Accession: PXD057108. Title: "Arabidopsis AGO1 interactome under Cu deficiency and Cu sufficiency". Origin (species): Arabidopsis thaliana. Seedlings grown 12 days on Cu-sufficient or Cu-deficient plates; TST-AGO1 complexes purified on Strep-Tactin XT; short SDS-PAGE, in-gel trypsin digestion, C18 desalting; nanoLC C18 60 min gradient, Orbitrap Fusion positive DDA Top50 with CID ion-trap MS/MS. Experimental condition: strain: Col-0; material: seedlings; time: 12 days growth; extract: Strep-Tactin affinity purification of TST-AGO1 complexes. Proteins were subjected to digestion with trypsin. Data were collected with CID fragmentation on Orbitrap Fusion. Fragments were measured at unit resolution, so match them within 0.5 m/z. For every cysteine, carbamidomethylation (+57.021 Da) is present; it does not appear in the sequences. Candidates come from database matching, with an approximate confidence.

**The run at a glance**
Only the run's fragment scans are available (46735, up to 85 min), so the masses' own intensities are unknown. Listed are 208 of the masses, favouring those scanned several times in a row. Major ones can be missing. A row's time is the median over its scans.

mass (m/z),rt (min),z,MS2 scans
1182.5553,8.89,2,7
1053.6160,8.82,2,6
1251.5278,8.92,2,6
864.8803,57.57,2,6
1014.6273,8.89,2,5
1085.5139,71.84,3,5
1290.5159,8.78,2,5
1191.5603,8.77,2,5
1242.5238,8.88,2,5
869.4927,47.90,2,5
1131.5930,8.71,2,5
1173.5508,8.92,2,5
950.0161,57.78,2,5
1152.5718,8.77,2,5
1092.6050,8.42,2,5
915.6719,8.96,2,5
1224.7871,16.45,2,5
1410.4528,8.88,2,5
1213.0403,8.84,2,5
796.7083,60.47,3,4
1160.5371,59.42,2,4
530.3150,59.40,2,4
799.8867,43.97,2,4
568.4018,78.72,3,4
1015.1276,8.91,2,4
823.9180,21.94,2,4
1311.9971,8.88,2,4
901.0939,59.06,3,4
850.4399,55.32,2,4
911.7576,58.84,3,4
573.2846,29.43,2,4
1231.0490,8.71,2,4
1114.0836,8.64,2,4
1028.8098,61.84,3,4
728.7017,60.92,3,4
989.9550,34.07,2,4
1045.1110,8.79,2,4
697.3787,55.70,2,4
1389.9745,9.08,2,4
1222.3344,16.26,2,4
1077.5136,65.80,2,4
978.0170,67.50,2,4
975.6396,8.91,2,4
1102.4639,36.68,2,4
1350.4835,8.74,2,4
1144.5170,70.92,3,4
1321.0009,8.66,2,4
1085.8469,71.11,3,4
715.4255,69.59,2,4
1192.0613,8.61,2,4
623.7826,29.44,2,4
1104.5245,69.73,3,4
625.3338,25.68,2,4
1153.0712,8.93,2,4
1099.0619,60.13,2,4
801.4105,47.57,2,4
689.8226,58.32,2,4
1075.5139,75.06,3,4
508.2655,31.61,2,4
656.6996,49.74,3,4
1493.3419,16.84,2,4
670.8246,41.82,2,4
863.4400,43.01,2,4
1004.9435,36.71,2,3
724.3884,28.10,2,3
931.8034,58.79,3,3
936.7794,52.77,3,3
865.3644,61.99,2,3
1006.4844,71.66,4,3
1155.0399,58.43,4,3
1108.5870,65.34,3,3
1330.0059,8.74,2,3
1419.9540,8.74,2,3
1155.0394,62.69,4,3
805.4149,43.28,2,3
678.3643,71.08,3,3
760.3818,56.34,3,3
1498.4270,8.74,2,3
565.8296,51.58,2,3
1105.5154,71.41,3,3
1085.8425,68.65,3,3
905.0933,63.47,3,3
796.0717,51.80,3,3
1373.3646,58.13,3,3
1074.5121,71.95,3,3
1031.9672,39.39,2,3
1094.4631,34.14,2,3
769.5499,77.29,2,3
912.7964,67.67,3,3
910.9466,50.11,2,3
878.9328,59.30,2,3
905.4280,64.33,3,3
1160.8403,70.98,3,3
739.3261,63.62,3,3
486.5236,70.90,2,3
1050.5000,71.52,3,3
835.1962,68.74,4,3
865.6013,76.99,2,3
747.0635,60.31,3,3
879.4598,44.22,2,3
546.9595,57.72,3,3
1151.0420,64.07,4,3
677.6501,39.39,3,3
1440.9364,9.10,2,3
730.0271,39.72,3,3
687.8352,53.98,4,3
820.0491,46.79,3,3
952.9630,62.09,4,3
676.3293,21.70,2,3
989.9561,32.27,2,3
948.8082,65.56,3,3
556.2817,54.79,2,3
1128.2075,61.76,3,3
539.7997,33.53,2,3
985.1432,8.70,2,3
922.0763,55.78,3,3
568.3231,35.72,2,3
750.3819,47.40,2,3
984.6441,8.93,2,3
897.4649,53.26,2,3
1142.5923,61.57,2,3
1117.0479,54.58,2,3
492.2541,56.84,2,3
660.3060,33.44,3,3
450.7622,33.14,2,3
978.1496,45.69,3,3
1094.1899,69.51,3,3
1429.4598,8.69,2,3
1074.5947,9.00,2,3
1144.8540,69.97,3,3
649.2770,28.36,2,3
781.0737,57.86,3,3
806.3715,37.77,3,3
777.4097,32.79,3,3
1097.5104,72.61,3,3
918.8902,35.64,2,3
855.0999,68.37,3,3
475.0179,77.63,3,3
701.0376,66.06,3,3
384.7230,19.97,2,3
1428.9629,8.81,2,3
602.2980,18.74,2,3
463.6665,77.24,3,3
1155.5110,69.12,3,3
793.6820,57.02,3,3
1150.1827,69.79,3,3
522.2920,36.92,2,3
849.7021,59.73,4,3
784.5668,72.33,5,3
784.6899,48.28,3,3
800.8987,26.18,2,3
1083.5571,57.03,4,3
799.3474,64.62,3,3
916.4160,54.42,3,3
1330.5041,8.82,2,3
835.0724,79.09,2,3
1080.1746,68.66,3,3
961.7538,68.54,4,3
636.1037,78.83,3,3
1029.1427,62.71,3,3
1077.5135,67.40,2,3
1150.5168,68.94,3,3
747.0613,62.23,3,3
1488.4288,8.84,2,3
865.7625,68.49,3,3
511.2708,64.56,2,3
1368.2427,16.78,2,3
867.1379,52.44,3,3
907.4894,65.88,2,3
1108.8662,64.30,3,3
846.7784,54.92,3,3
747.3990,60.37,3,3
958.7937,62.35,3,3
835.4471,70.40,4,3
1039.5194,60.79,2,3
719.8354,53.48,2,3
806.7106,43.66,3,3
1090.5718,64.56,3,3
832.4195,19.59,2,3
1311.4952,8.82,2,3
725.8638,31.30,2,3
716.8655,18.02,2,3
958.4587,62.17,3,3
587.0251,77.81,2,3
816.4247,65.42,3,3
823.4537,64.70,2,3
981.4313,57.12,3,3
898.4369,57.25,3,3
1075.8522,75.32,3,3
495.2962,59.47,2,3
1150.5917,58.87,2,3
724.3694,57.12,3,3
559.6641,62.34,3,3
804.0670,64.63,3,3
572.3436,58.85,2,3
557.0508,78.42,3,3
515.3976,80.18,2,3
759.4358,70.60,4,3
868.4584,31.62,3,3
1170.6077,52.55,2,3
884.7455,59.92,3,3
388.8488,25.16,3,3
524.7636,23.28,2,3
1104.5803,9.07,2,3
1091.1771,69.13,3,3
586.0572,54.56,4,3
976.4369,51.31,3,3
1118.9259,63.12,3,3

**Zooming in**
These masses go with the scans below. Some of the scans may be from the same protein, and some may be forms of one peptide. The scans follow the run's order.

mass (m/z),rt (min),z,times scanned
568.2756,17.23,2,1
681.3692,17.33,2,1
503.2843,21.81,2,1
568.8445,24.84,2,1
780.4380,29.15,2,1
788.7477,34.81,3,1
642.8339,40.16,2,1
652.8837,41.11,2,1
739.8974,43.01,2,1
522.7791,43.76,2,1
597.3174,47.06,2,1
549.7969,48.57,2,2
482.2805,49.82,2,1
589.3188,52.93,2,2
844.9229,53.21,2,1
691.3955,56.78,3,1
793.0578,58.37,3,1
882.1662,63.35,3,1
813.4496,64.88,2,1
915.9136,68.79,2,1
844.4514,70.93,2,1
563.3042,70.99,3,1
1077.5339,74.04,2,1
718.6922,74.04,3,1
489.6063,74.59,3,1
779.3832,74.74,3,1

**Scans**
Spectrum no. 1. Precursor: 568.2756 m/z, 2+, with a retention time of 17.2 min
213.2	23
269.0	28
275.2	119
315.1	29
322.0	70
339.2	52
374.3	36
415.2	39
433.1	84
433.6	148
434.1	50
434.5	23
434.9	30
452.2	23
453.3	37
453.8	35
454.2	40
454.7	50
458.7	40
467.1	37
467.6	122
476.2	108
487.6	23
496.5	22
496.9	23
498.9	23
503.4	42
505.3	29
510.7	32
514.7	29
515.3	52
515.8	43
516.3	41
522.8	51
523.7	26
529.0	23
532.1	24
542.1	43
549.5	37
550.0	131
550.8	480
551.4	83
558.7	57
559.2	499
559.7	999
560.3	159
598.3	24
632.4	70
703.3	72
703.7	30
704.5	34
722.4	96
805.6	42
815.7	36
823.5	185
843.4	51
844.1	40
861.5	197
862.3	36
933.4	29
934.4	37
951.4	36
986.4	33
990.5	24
Labelled peaks:
* 559.2 = prec-H2O++
* 861.5 = y8 or b8
* 275.2 = y2 or b2
* 476.2 = a5
* 433.1 = b4
* 632.4 = y5
* 503.4 = y4
* 415.2 = b4-H2O
* 374.3 = y3
* 315.1 = b3-NH3
Best hit: CNGTAEEVKK
ID confidence: high, 99%

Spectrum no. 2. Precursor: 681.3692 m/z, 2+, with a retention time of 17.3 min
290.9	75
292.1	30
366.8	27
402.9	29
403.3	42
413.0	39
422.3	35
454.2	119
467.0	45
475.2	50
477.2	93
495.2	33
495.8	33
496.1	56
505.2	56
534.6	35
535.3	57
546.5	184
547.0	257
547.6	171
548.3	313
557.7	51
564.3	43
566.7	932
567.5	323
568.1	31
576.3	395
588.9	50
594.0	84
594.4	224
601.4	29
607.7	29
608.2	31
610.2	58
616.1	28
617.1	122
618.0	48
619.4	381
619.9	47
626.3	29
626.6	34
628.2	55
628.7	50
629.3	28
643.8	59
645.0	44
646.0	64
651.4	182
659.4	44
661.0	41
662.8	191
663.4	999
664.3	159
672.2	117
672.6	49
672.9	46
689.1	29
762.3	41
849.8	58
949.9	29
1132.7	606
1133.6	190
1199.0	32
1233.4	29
Labelled peaks:
* 566.7 = y10++
* 1132.7 = y10
* 1133.6 = y10 13C
* 672.2 = prec-H2O++
* 403.3 = y3
* 762.3 = y6
* 495.2 = b5-H2O
Best hit: TKPSVSETEKQK
ID confidence: high, 99%

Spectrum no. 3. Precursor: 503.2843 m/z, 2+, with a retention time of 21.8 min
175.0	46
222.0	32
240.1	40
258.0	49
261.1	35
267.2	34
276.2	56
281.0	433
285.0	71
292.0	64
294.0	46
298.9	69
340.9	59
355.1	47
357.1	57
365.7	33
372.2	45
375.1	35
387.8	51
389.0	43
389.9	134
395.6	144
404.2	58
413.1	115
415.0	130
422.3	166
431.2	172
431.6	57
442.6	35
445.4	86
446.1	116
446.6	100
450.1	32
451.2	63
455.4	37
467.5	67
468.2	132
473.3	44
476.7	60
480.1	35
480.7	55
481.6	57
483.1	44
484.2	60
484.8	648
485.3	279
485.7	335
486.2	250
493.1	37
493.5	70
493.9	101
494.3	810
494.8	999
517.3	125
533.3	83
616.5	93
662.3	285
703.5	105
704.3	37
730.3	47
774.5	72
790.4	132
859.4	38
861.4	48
Labelled peaks:
* 494.3 = prec-H2O++
* 431.2 = y8++
* 517.3 = y4
* 703.5 = y6
* 616.5 = y5
* 774.5 = y7
* 285.0 = b4-H2O
* 404.2 = y3
* 276.2 = y2
* 861.4 = y8
* 730.3 = b8
* 372.2 = b5-H2O
* 859.4 = b9
Best hit: GSSASVLKEK
ID confidence: high, 99%

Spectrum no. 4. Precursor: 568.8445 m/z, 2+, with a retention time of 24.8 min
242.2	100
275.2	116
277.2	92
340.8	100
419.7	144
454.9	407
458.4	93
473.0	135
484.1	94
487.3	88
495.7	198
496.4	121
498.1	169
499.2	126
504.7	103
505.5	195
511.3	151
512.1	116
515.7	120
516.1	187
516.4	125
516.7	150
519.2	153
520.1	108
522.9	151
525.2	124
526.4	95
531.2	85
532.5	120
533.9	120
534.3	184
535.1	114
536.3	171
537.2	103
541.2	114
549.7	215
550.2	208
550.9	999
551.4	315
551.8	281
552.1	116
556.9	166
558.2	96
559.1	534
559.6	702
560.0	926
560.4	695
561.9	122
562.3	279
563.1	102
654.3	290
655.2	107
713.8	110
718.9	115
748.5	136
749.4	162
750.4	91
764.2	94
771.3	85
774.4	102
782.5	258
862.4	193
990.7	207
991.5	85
Labelled peaks:
* 560.0 = prec-H2O++
* 654.3 = y5
* 782.5 = y6
* 862.4 = b8
* 749.4 = b7
* 275.2 = y2
* 655.2 = y5 13C
* 242.2 = b3
* 750.4 = b7 13C
Best hit: GAILKHEIQK
ID confidence: high, 99%

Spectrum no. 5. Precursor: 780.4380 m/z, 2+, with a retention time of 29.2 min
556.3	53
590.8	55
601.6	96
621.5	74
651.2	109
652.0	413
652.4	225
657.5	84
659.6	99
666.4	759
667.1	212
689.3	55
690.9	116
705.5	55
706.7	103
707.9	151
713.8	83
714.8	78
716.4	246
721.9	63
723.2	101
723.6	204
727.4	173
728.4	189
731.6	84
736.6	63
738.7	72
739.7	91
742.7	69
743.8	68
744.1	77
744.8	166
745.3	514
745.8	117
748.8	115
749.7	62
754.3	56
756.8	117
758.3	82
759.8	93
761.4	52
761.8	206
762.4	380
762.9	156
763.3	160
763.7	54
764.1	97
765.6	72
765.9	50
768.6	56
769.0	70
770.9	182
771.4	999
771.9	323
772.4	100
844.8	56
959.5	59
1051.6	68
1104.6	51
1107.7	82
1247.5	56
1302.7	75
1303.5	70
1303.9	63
Labelled peaks:
* 771.4 = prec-H2O++
* 745.3 = b7
* 652.0 = y12++
* 716.4 = y6
* 728.4 = b7-NH3
* 727.4 = b7-H2O
* 601.6 = y5
* 1302.7 = y12
* 959.5 = b9
* 1104.6 = y10
Best hit: EKPTSTTVDVNKLK
ID confidence: high, 98%

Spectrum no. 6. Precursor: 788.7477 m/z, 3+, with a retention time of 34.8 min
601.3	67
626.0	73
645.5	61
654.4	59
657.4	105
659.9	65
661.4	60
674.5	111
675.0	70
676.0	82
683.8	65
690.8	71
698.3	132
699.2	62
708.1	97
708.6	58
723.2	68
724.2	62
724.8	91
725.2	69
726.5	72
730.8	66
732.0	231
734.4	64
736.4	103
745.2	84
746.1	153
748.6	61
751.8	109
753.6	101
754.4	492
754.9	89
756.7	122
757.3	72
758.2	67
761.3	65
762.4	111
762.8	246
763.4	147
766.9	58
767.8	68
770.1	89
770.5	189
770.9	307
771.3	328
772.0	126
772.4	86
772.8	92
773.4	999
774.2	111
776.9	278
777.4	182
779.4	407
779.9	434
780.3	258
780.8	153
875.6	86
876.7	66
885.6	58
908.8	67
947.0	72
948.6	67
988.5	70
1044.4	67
Labelled peaks:
* 779.9 = b14-H2O++
* 698.3 = b6
* 770.1 = y14++
* 875.6 = y8
* 726.5 = y13++
* 988.5 = y9
* 699.2 = b6 13C
Best hit: KPSCPQQSQSTFLSTKPTTIK
ID confidence: fairly high, 90%

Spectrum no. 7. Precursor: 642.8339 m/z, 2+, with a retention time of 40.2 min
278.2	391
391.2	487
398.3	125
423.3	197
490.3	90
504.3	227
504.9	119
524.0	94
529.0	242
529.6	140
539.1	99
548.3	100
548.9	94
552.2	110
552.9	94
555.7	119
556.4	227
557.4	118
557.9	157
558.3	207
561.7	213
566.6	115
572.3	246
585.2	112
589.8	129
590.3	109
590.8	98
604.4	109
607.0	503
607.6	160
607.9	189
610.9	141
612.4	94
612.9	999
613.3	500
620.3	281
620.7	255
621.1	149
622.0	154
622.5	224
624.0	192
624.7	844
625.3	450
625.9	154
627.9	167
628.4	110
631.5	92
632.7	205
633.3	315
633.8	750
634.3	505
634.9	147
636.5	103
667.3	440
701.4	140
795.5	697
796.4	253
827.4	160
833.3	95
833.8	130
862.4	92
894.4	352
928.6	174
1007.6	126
Labelled peaks:
* 633.8 = prec-H2O++
* 795.5 = y6
* 391.2 = b3
* 667.3 = y5
* 278.2 = b2
* 894.4 = y7
* 796.4 = y6 13C
* 504.3 = y8++
* 423.3 = y3
* 1007.6 = y8
* 398.3 = y6++
* 862.4 = b7
* 490.3 = b4
Best hit: YNLVKEDFTR
ID confidence: high, 99%

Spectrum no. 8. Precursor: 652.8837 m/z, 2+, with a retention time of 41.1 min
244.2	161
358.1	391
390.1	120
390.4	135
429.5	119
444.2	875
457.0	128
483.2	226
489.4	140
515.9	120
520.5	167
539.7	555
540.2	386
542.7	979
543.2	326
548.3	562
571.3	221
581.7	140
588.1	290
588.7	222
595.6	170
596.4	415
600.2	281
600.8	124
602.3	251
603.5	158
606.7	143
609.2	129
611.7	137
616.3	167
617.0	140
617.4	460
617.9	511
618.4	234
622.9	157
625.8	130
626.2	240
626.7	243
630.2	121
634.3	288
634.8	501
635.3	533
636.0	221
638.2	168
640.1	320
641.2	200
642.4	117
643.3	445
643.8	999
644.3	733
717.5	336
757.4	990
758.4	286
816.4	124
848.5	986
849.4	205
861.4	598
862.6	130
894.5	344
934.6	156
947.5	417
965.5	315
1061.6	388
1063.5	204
Labelled peaks:
* 643.8 = prec-H2O++
* 757.4 = y7
* 444.2 = y4
* 861.4 = b8
* 548.3 = b5
* 596.4 = y11++
* 1061.6 = b10
* 894.5 = y8
* 965.5 = y9
* 758.4 = y7 13C
* 483.2 = y9++
* 244.2 = y2
* 862.6 = b8 13C
Best hit: LLLAHPTDISPK
ID confidence: high, 99%

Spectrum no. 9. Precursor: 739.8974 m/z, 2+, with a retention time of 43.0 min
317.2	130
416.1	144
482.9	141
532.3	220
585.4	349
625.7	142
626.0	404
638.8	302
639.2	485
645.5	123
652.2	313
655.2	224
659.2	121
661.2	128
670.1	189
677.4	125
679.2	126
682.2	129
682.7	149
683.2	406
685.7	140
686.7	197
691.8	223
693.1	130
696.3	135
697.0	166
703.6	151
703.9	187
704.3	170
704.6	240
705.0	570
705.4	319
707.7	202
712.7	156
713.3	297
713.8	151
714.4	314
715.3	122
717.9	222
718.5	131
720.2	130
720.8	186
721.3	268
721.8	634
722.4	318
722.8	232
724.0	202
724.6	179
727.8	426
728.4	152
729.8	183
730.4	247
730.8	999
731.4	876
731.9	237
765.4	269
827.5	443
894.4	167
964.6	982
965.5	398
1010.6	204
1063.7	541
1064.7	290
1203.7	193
Labelled peaks:
* 730.8 = prec-H2O++
* 964.6 = y8
* 1063.7 = y9
* 639.2 = y11++
* 827.5 = y7
* 965.5 = y8 13C
* 585.4 = y5
* 714.4 = y6
* 652.2 = b6
* 1064.7 = y9 13C
* 765.4 = b7
* 532.3 = y9++
* 1203.7 = b11
* 894.4 = b8
* 416.1 = b4
* 482.9 = y8++
* 696.3 = y12++ or y6-H2O
* 317.2 = b3
* 715.3 = y6 13C
Best hit: SDNVVHIEPVLEK
ID confidence: high, 99%

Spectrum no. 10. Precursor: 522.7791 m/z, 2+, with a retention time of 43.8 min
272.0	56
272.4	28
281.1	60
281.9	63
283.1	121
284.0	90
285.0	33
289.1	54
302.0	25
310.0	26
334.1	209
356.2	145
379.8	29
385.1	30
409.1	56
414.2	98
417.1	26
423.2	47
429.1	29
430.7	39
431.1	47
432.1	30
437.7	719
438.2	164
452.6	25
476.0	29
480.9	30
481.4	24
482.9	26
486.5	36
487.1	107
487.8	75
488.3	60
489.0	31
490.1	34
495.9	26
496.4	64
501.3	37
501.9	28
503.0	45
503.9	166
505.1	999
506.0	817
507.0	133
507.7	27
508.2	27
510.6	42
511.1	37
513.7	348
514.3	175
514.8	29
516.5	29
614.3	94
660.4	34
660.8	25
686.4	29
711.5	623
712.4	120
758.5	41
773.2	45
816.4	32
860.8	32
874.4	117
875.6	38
Labelled peaks:
* 437.7 = y7++
* 711.5 = y6
* 513.7 = prec-H2O++
* 334.1 = b3
* 356.2 = y6++
* 712.4 = y6 13C
* 874.4 = y7
* 614.3 = y5
* 875.6 = y7 13C
Best hit: GIYPNDLPR
ID confidence: high, 99%

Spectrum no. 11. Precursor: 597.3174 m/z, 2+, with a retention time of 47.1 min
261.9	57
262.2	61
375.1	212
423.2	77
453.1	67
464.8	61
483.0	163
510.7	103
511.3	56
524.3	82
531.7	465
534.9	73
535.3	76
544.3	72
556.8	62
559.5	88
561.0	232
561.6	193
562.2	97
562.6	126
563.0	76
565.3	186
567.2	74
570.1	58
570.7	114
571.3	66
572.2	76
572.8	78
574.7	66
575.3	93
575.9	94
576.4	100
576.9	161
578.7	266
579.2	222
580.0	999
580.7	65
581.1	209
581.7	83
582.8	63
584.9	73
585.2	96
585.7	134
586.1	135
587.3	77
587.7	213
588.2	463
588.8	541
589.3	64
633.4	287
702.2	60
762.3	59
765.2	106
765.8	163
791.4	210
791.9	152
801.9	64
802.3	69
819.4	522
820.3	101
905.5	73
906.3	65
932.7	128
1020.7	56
Labelled peaks:
* 819.4 = y7
* 588.2 = prec-H2O++
* 633.4 = y5
* 375.1 = b3
* 932.7 = y8
* 820.3 = y7 13C
* 423.2 = y3
* 544.3 = b5-NH3
* 262.2 = b2
* 762.3 = y6
Best hit: M[Oxidation]NLGEPIYLK
ID confidence: high, 98%

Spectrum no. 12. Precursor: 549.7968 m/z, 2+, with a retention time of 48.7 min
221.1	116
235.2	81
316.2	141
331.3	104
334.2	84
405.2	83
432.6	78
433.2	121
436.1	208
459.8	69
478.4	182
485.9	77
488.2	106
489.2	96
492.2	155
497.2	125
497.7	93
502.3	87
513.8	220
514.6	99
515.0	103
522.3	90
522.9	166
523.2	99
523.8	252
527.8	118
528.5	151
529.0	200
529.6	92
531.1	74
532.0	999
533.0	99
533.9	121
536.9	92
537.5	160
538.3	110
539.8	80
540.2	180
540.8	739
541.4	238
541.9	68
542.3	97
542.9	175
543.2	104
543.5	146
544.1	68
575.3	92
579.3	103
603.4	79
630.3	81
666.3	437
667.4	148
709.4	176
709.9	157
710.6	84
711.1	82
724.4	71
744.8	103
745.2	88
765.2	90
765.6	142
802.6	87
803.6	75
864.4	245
Labelled peaks:
* 540.8 = prec-H2O++
* 666.3 = y6
* 864.4 = y8
* 667.4 = y6 13C
* 316.2 = b3-H2O
* 433.2 = b4
* 331.3 = y3
* 579.3 = y5
* 334.2 = b3
* 405.2 = a4
* 235.2 = b2
* 603.4 = b6-H2O
Best hit: FSVVSTFPSK
ID confidence: high, 99%

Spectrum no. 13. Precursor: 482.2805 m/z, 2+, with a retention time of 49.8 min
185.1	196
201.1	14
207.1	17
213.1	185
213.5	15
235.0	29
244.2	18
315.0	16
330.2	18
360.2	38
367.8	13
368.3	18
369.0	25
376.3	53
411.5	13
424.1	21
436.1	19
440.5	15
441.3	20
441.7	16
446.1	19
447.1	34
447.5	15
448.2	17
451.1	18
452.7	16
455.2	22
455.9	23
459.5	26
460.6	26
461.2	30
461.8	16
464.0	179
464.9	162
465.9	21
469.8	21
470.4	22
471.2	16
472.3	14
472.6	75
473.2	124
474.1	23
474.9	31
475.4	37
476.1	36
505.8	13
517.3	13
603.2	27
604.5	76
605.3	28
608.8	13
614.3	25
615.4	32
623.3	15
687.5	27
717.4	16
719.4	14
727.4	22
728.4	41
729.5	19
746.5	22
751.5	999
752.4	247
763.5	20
Labelled peaks:
* 751.5 = y7
* 752.4 = y7 13C
* 185.1 = a2
* 213.1 = b2
* 473.2 = prec-H2O++
* 728.4 = b7-H2O
* 360.2 = b3
* 447.1 = b4
* 746.5 = b7
* 729.5 = b7-H2O 13C
Best hit: LVFSDLAAK
ID confidence: fairly high, 95%

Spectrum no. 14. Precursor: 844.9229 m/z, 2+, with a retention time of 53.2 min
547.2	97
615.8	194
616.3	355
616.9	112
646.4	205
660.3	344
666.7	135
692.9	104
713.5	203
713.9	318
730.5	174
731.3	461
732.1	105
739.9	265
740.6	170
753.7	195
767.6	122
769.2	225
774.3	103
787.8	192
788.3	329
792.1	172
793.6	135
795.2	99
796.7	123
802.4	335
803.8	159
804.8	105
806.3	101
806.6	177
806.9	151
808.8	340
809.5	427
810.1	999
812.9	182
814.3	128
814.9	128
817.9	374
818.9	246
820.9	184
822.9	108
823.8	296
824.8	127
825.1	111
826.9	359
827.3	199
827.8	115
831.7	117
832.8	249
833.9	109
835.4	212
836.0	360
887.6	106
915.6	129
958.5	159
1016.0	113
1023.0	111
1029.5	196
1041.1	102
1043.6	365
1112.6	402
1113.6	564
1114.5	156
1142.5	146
Labelled peaks:
* 731.3 = y7
* 1043.6 = y10
* 836.0 = prec-H2O++
* 660.3 = y6
* 802.4 = y8
* 713.9 = y13++
* 646.4 = b5
* 1029.5 = b9
* 958.5 = b8
* 1142.5 = y11
* 915.6 = y9
* 774.3 = b6
* 547.2 = b4
Best hit: FDFHVQLAAPATSER
ID confidence: high, 99%

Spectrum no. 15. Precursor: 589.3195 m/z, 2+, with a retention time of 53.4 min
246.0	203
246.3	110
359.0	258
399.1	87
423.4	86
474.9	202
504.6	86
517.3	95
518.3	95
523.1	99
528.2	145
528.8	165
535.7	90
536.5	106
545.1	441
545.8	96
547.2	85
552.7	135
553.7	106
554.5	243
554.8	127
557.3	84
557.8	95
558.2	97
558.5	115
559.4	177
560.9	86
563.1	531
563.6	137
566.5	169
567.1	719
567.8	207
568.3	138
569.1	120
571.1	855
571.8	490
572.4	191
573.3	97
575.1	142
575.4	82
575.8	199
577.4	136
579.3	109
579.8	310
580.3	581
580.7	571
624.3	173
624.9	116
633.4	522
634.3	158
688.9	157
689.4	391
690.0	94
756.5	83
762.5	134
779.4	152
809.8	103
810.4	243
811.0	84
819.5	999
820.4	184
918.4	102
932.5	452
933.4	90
Relative to scan 11, this peptide measures about 16.00 Da lighter. The peaks in common include that scan's y3, y5, y6, y7 and y8. Shifted by that mass: scan 11's b2 to 246.0, b3 to 359.0.
Labelled peaks:
* 819.5 = y7
* 580.3 = prec-H2O++
* 633.4 = y5
* 932.5 = y8
* 545.1 = b5
* 359.0 = b3
* 246.0 = b2
* 820.4 = y7 13C
* 624.3 = b6-H2O
* 634.3 = y5 13C
* 528.2 = b5-NH3
* 762.5 = y6
* 918.4 = b8
* 518.3 = y4-H2O
* 933.4 = y8 13C
* 399.1 = b4-NH3
* 423.4 = y3
Best hit: MNLGEPIYLK
ID confidence: high, 99%

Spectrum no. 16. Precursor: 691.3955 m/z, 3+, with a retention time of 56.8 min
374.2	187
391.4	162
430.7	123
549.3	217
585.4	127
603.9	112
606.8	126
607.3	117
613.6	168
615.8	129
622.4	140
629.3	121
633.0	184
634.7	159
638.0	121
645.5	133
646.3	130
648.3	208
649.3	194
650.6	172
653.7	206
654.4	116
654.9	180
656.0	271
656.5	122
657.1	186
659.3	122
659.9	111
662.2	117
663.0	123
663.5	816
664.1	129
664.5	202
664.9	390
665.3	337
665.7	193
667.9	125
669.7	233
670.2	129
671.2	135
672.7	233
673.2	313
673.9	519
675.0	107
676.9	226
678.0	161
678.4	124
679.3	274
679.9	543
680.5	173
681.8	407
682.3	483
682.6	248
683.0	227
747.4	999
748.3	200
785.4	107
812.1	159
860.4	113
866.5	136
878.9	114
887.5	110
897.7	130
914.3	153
Labelled peaks:
* 747.4 = y6
* 663.5 = b13++
* 748.3 = y6 13C
* 866.5 = y16++
* 860.4 = y7
* 659.9 = y11++
Best hit: KVIVTGVGQIGCIPYQLAR
ID confidence: fairly high, 90%

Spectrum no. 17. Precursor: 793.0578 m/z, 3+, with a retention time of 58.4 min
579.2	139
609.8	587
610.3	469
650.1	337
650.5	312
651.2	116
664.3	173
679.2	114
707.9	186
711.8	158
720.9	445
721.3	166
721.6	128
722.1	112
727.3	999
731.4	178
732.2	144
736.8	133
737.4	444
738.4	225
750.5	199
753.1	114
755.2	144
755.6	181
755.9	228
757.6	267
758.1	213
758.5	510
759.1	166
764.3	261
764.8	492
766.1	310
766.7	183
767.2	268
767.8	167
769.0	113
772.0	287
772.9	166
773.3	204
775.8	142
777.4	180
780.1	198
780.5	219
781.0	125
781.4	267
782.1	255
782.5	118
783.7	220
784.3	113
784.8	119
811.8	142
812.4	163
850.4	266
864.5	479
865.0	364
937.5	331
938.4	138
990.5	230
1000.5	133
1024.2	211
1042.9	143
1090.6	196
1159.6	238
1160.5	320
Labelled peaks:
* 609.8 = y11++
* 764.8 = b14++
* 864.5 = b16++
* 720.9 = b13++ or y19+++
* 737.4 = y6
* 937.5 = y8
* 1160.5 = y20++
* 650.5 = y5
* 850.4 = y7
* 1159.6 = b10
* 738.4 = y6 13C
* 664.3 = b12++
* 938.4 = y8 13C
Best hit: GCNVNEDKEIPALSLSPCVFK
ID confidence: fairly high, 90%

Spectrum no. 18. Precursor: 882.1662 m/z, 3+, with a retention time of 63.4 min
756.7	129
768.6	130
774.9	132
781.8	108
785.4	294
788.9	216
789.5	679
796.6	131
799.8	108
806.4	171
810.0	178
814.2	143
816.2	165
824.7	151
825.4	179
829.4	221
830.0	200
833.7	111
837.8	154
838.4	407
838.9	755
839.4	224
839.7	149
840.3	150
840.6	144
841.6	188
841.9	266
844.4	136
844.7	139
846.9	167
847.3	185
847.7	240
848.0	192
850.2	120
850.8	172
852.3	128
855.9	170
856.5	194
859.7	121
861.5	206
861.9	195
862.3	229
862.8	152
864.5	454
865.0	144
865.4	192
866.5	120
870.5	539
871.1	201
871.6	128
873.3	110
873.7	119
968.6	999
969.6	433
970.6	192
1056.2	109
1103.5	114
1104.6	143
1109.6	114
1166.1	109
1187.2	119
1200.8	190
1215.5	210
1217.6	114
Labelled peaks:
* 968.6 = y10
* 838.9 = b16++
* 969.6 = y10 13C
* 788.9 = b15++
* 1200.8 = b24++
Best hit: FSVVSTFPSKGVVQLVPGTEVAVAPK selected as M+1
ID confidence: very low, 25%

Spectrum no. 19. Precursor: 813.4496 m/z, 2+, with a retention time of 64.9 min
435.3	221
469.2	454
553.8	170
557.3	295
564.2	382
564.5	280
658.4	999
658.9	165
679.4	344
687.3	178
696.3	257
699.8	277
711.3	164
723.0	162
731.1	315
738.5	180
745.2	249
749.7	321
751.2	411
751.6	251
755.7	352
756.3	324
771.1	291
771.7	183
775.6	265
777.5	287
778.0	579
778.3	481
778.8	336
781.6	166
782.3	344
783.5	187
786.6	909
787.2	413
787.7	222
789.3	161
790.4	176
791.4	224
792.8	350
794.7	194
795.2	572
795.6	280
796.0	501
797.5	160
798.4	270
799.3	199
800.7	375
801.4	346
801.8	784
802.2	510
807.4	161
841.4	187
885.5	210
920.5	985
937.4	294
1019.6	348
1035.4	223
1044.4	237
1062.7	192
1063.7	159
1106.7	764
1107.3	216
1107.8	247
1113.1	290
Labelled peaks:
* 920.5 = y7
* 1106.7 = y9
* 564.2 = y4
* 1019.6 = y8
* 801.4 = b8-H2O
* 679.4 = y5
* 435.3 = y3
* 1062.7 = b10
* 790.4 = y6-NH3
* 553.8 = y9++
* 807.4 = y6
* 1063.7 = b10 13C
Best hit: FSTALSVLKDEFLR
ID confidence: high, 99%

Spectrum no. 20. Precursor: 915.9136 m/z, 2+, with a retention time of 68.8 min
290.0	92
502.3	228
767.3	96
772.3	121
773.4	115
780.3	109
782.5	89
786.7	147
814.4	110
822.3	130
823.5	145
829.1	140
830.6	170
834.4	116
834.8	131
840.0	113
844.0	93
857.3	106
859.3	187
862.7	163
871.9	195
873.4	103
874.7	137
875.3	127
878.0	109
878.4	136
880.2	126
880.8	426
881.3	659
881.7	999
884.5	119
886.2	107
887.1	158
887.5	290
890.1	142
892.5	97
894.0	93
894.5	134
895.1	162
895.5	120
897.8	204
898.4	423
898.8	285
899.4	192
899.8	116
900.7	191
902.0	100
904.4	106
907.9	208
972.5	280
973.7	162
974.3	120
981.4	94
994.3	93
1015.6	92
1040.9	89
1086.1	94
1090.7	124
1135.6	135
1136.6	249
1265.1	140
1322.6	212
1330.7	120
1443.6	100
Labelled peaks:
* 972.5 = y8
* 502.3 = y4
* 859.3 = b7
* 973.7 = y8 13C
* 1135.6 = y9
* 974.3 = b8
* 290.0 = b2 or y2
Best hit: CEGYDAYDLEILVDR
ID confidence: fairly high, 90%

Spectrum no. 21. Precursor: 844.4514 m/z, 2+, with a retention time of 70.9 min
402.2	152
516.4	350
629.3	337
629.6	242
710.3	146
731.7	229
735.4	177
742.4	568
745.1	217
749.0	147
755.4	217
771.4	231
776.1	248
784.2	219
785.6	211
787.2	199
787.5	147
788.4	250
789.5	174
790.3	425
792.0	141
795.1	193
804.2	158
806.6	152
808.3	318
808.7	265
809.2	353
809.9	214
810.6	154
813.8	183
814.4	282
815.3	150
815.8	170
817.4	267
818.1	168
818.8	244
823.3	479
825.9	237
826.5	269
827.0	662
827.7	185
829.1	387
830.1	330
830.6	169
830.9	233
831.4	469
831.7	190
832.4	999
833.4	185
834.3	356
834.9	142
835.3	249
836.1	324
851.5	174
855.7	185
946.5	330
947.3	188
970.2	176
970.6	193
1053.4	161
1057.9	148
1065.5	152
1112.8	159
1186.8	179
Labelled peaks:
* 742.4 = y7
* 516.4 = y5
* 629.3 = y6
* 946.5 = b8
* 731.7 = y13++
* 970.6 = y9
* 947.3 = b8 13C
* 855.7 = y8
* 1186.8 = y11
* 402.2 = y4
Best hit: LLDCSEDILLNLAAK
ID confidence: high, 99%

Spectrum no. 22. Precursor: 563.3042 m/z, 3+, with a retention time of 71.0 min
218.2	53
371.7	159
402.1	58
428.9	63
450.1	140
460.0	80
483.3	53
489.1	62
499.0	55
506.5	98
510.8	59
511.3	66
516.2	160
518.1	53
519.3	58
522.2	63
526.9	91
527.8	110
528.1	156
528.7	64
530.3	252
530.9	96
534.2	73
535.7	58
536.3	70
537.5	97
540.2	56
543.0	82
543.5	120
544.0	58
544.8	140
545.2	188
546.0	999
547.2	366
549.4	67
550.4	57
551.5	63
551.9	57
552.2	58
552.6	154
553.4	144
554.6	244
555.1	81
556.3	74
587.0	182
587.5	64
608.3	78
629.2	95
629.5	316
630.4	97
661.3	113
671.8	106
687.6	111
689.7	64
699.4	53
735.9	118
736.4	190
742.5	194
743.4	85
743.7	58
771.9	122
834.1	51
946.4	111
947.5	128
The same neutral mass as scan 21, at another charge and at about the same time. Recurring here: that scan's b8, y4, y5, y6 and y7.
Labelled peaks:
* 629.5 = y6
* 530.3 = b9++
* 742.5 = y7
* 587.0 = b10++
* 516.2 = y5
* 371.7 = y7++
* 735.9 = b13++
* 946.4 = b8
* 630.4 = y6 13C
* 743.4 = y7 13C
* 402.1 = y4
* 218.2 = y2
Best hit: LLDCSEDILLNLAAK
ID confidence: fairly high, 90%

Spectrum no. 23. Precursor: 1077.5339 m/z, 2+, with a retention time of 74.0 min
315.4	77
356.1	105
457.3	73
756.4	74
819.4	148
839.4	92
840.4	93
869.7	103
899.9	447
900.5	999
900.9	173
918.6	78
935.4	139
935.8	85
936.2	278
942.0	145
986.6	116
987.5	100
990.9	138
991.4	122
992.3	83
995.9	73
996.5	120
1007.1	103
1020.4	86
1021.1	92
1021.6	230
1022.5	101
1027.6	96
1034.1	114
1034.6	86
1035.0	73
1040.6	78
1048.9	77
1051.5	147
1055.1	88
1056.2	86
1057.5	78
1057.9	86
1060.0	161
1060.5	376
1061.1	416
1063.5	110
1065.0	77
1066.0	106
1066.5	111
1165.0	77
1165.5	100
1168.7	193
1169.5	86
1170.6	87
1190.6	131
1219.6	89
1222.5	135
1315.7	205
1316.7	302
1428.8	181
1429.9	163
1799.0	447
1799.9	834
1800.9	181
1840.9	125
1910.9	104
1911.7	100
Labelled peaks:
* 899.9 = y15++
* 1799.0 = y15
* 1021.6 = y9
* 1315.7 = y11
* 1168.7 = y10
* 1428.8 = y12
* 1429.9 = y12 13C
* 986.6 = b10
* 356.1 = b5
* 1910.9 = b18
* 1022.5 = y9 13C
* 839.4 = b9
* 935.8 = y16++
* 315.4 = y3
Best hit: AAAAAPCILFFDEFDSIAPK
ID confidence: fairly high, 90%

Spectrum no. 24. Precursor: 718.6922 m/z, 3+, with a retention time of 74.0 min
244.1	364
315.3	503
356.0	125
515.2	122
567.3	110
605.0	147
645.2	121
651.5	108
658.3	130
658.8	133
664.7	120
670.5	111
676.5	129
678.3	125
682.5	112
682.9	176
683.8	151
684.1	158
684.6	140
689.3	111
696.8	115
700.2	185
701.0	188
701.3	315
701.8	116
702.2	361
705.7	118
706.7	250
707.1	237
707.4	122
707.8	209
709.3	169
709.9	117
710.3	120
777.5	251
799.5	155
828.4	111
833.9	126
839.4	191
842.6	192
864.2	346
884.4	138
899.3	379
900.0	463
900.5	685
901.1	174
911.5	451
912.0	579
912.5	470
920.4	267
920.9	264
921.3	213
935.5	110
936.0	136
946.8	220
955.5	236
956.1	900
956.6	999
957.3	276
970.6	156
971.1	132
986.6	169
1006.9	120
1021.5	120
The same neutral mass as scan 23, at another charge and at about the same time. The peaks in common include scan 23's b9, b10, y3, y9, y15++ and y16++.
Labelled peaks:
* 956.1 = b18++
* 315.3 = y3
* 900.0 = y15++
* 911.5 = b17-H2O++
* 244.1 = y2
* 864.2 = b16++
* 920.4 = b17++
* 777.5 = y7
* 839.4 = b9
* 986.6 = b10
* 971.1 = y17++
* 658.3 = y11++
* 515.2 = y5
* 1006.9 = y18++
* 1021.5 = y9
* 689.3 = b13++
* 935.5 = y16++
* 567.3 = b11++
Best hit: AAAAAPCILFFDEFDSIAPK
ID confidence: high, 99%

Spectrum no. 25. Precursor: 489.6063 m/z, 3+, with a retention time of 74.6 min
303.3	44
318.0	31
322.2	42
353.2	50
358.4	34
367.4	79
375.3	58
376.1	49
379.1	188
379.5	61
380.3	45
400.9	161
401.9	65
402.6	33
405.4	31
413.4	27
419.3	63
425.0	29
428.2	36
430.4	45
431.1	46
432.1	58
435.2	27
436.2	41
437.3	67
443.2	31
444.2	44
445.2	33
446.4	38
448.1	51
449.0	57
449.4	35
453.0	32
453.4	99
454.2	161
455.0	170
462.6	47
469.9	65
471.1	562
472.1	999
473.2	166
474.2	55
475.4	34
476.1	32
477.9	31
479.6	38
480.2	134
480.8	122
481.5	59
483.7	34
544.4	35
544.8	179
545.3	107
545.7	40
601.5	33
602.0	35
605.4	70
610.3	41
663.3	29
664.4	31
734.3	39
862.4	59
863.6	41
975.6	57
Labelled peaks:
* 379.1 = y3
* 544.8 = b10++
* 605.4 = y5
* 862.4 = b8
* 975.6 = b9
* 322.2 = y2
* 734.3 = b7
* 663.3 = b6
Best hit: TYVDALAQILGFR
ID confidence: fairly high, 90%

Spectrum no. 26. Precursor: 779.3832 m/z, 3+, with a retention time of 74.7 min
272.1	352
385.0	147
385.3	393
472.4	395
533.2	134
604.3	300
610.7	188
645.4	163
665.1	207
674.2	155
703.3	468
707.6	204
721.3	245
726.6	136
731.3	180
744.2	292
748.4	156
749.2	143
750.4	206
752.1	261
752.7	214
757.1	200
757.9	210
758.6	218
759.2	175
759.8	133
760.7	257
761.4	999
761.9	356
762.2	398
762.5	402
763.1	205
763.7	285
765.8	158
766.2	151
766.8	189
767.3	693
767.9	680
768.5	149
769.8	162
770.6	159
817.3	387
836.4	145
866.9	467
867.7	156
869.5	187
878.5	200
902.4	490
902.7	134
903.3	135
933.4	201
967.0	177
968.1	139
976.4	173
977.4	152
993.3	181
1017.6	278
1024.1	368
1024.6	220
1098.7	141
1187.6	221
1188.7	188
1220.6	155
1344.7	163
Labelled peaks:
* 767.9 = y14++
* 902.4 = y17++
* 703.3 = b6
* 866.9 = y16++
* 472.4 = y4
* 385.3 = y3
* 817.3 = y15++
* 1024.1 = b19-H2O++
* 272.1 = y2
* 604.3 = b5
* 1017.6 = y19++ or b9
* 1187.6 = b11
* 933.4 = b17++
* 878.5 = y7
* 610.7 = y11++
* 1188.7 = b11 13C
* 993.3 = y8
* 967.0 = y18++
* 976.4 = b18++ or y8-NH3
* 1220.6 = y11
* 533.2 = b4
Best hit: [Acetyl]-METEAVVNTVAGVDCFVSLPR
ID confidence: high, 99%

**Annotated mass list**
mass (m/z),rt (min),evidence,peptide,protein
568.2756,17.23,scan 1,CNGTAEEVKK,CTIMC
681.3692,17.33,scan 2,TKPSVSETEKQK,PEX1
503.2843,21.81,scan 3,GSSASVLKEK,TWD40-1
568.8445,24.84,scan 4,GAILKHEIQK,PEX1
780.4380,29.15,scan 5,EKPTSTTVDVNKLK,TWD40-1
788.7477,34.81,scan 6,KPSCPQQSQSTFLSTKPTTIK,hypothetical protein (A0A178VQZ0)
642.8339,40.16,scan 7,YNLVKEDFTR,PEX1
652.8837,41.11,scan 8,LLLAHPTDISPK,TWD40-1
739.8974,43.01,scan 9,SDNVVHIEPVLEK,PEX1
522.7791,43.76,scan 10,GIYPNDLPR,hypothetical protein (A0A178VQZ0)
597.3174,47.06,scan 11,M[Oxidation]NLGEPIYLK,PEX1
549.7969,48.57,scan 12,FSVVSTFPSK,PEX1
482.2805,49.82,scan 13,LVFSDLAAK,PEX1
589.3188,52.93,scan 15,MNLGEPIYLK,PEX1
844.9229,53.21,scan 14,FDFHVQLAAPATSER,PEX1
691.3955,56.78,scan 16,KVIVTGVGQIGCIPYQLAR,At1g33811
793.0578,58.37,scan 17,GCNVNEDKEIPALSLSPCVFK,PEX1
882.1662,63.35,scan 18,FSVVSTFPSKGVVQLVPGTEVAVAPK selected as M+1 (only a guess),"PEX1, if the peptide is right"
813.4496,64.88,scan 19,FSTALSVLKDEFLR,TWD40-1
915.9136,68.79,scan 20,CEGYDAYDLEILVDR,PEX1
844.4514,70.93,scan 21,LLDCSEDILLNLAAK,PEX1
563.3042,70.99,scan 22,LLDCSEDILLNLAAK,PEX1
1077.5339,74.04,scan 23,AAAAAPCILFFDEFDSIAPK,PEX1
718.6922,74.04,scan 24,AAAAAPCILFFDEFDSIAPK,PEX1
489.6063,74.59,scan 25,TYVDALAQILGFR,At1g33811
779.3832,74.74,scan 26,[Acetyl]-METEAVVNTVAGVDCFVSLPR,PEX1

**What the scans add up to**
- Scans 2, 4, 7, 9, 11, 12, 13, 14, 15, 17, 20, 21, 22, 23, 24 and 26: 13 peptides of Peroxisomal ATPase PEX1 (PEX1, Q9FNP1). These scans cover residues 14-34, 158-167, 299-307, 332-352, 519-541, 735-759, 761-790, 809-818, 933-952 and 1093-1104 of its 1130 residues. Scan 18 may belong here too.
- Scans 3, 5, 8 and 19: 4 peptides of Transducin/WD40 repeat-like superfamily protein (TWD40-1, F4J0P2). These scans cover residues 367-376, 783-794, 889-902 and 1159-1172 of its 1614 residues.
- Scans 6 and 10: 2 peptides of hypothetical protein (AXX17_At2g31170, A0A178VQZ0). These scans cover residues 15-35 and 98-106 of its 303 residues.
- Scans 16 and 25: 2 peptides of GDSL esterase/lipase At1g33811 (At1g33811, Q8L5Z1). These scans cover residues 79-91 and 218-236 of its 370 residues.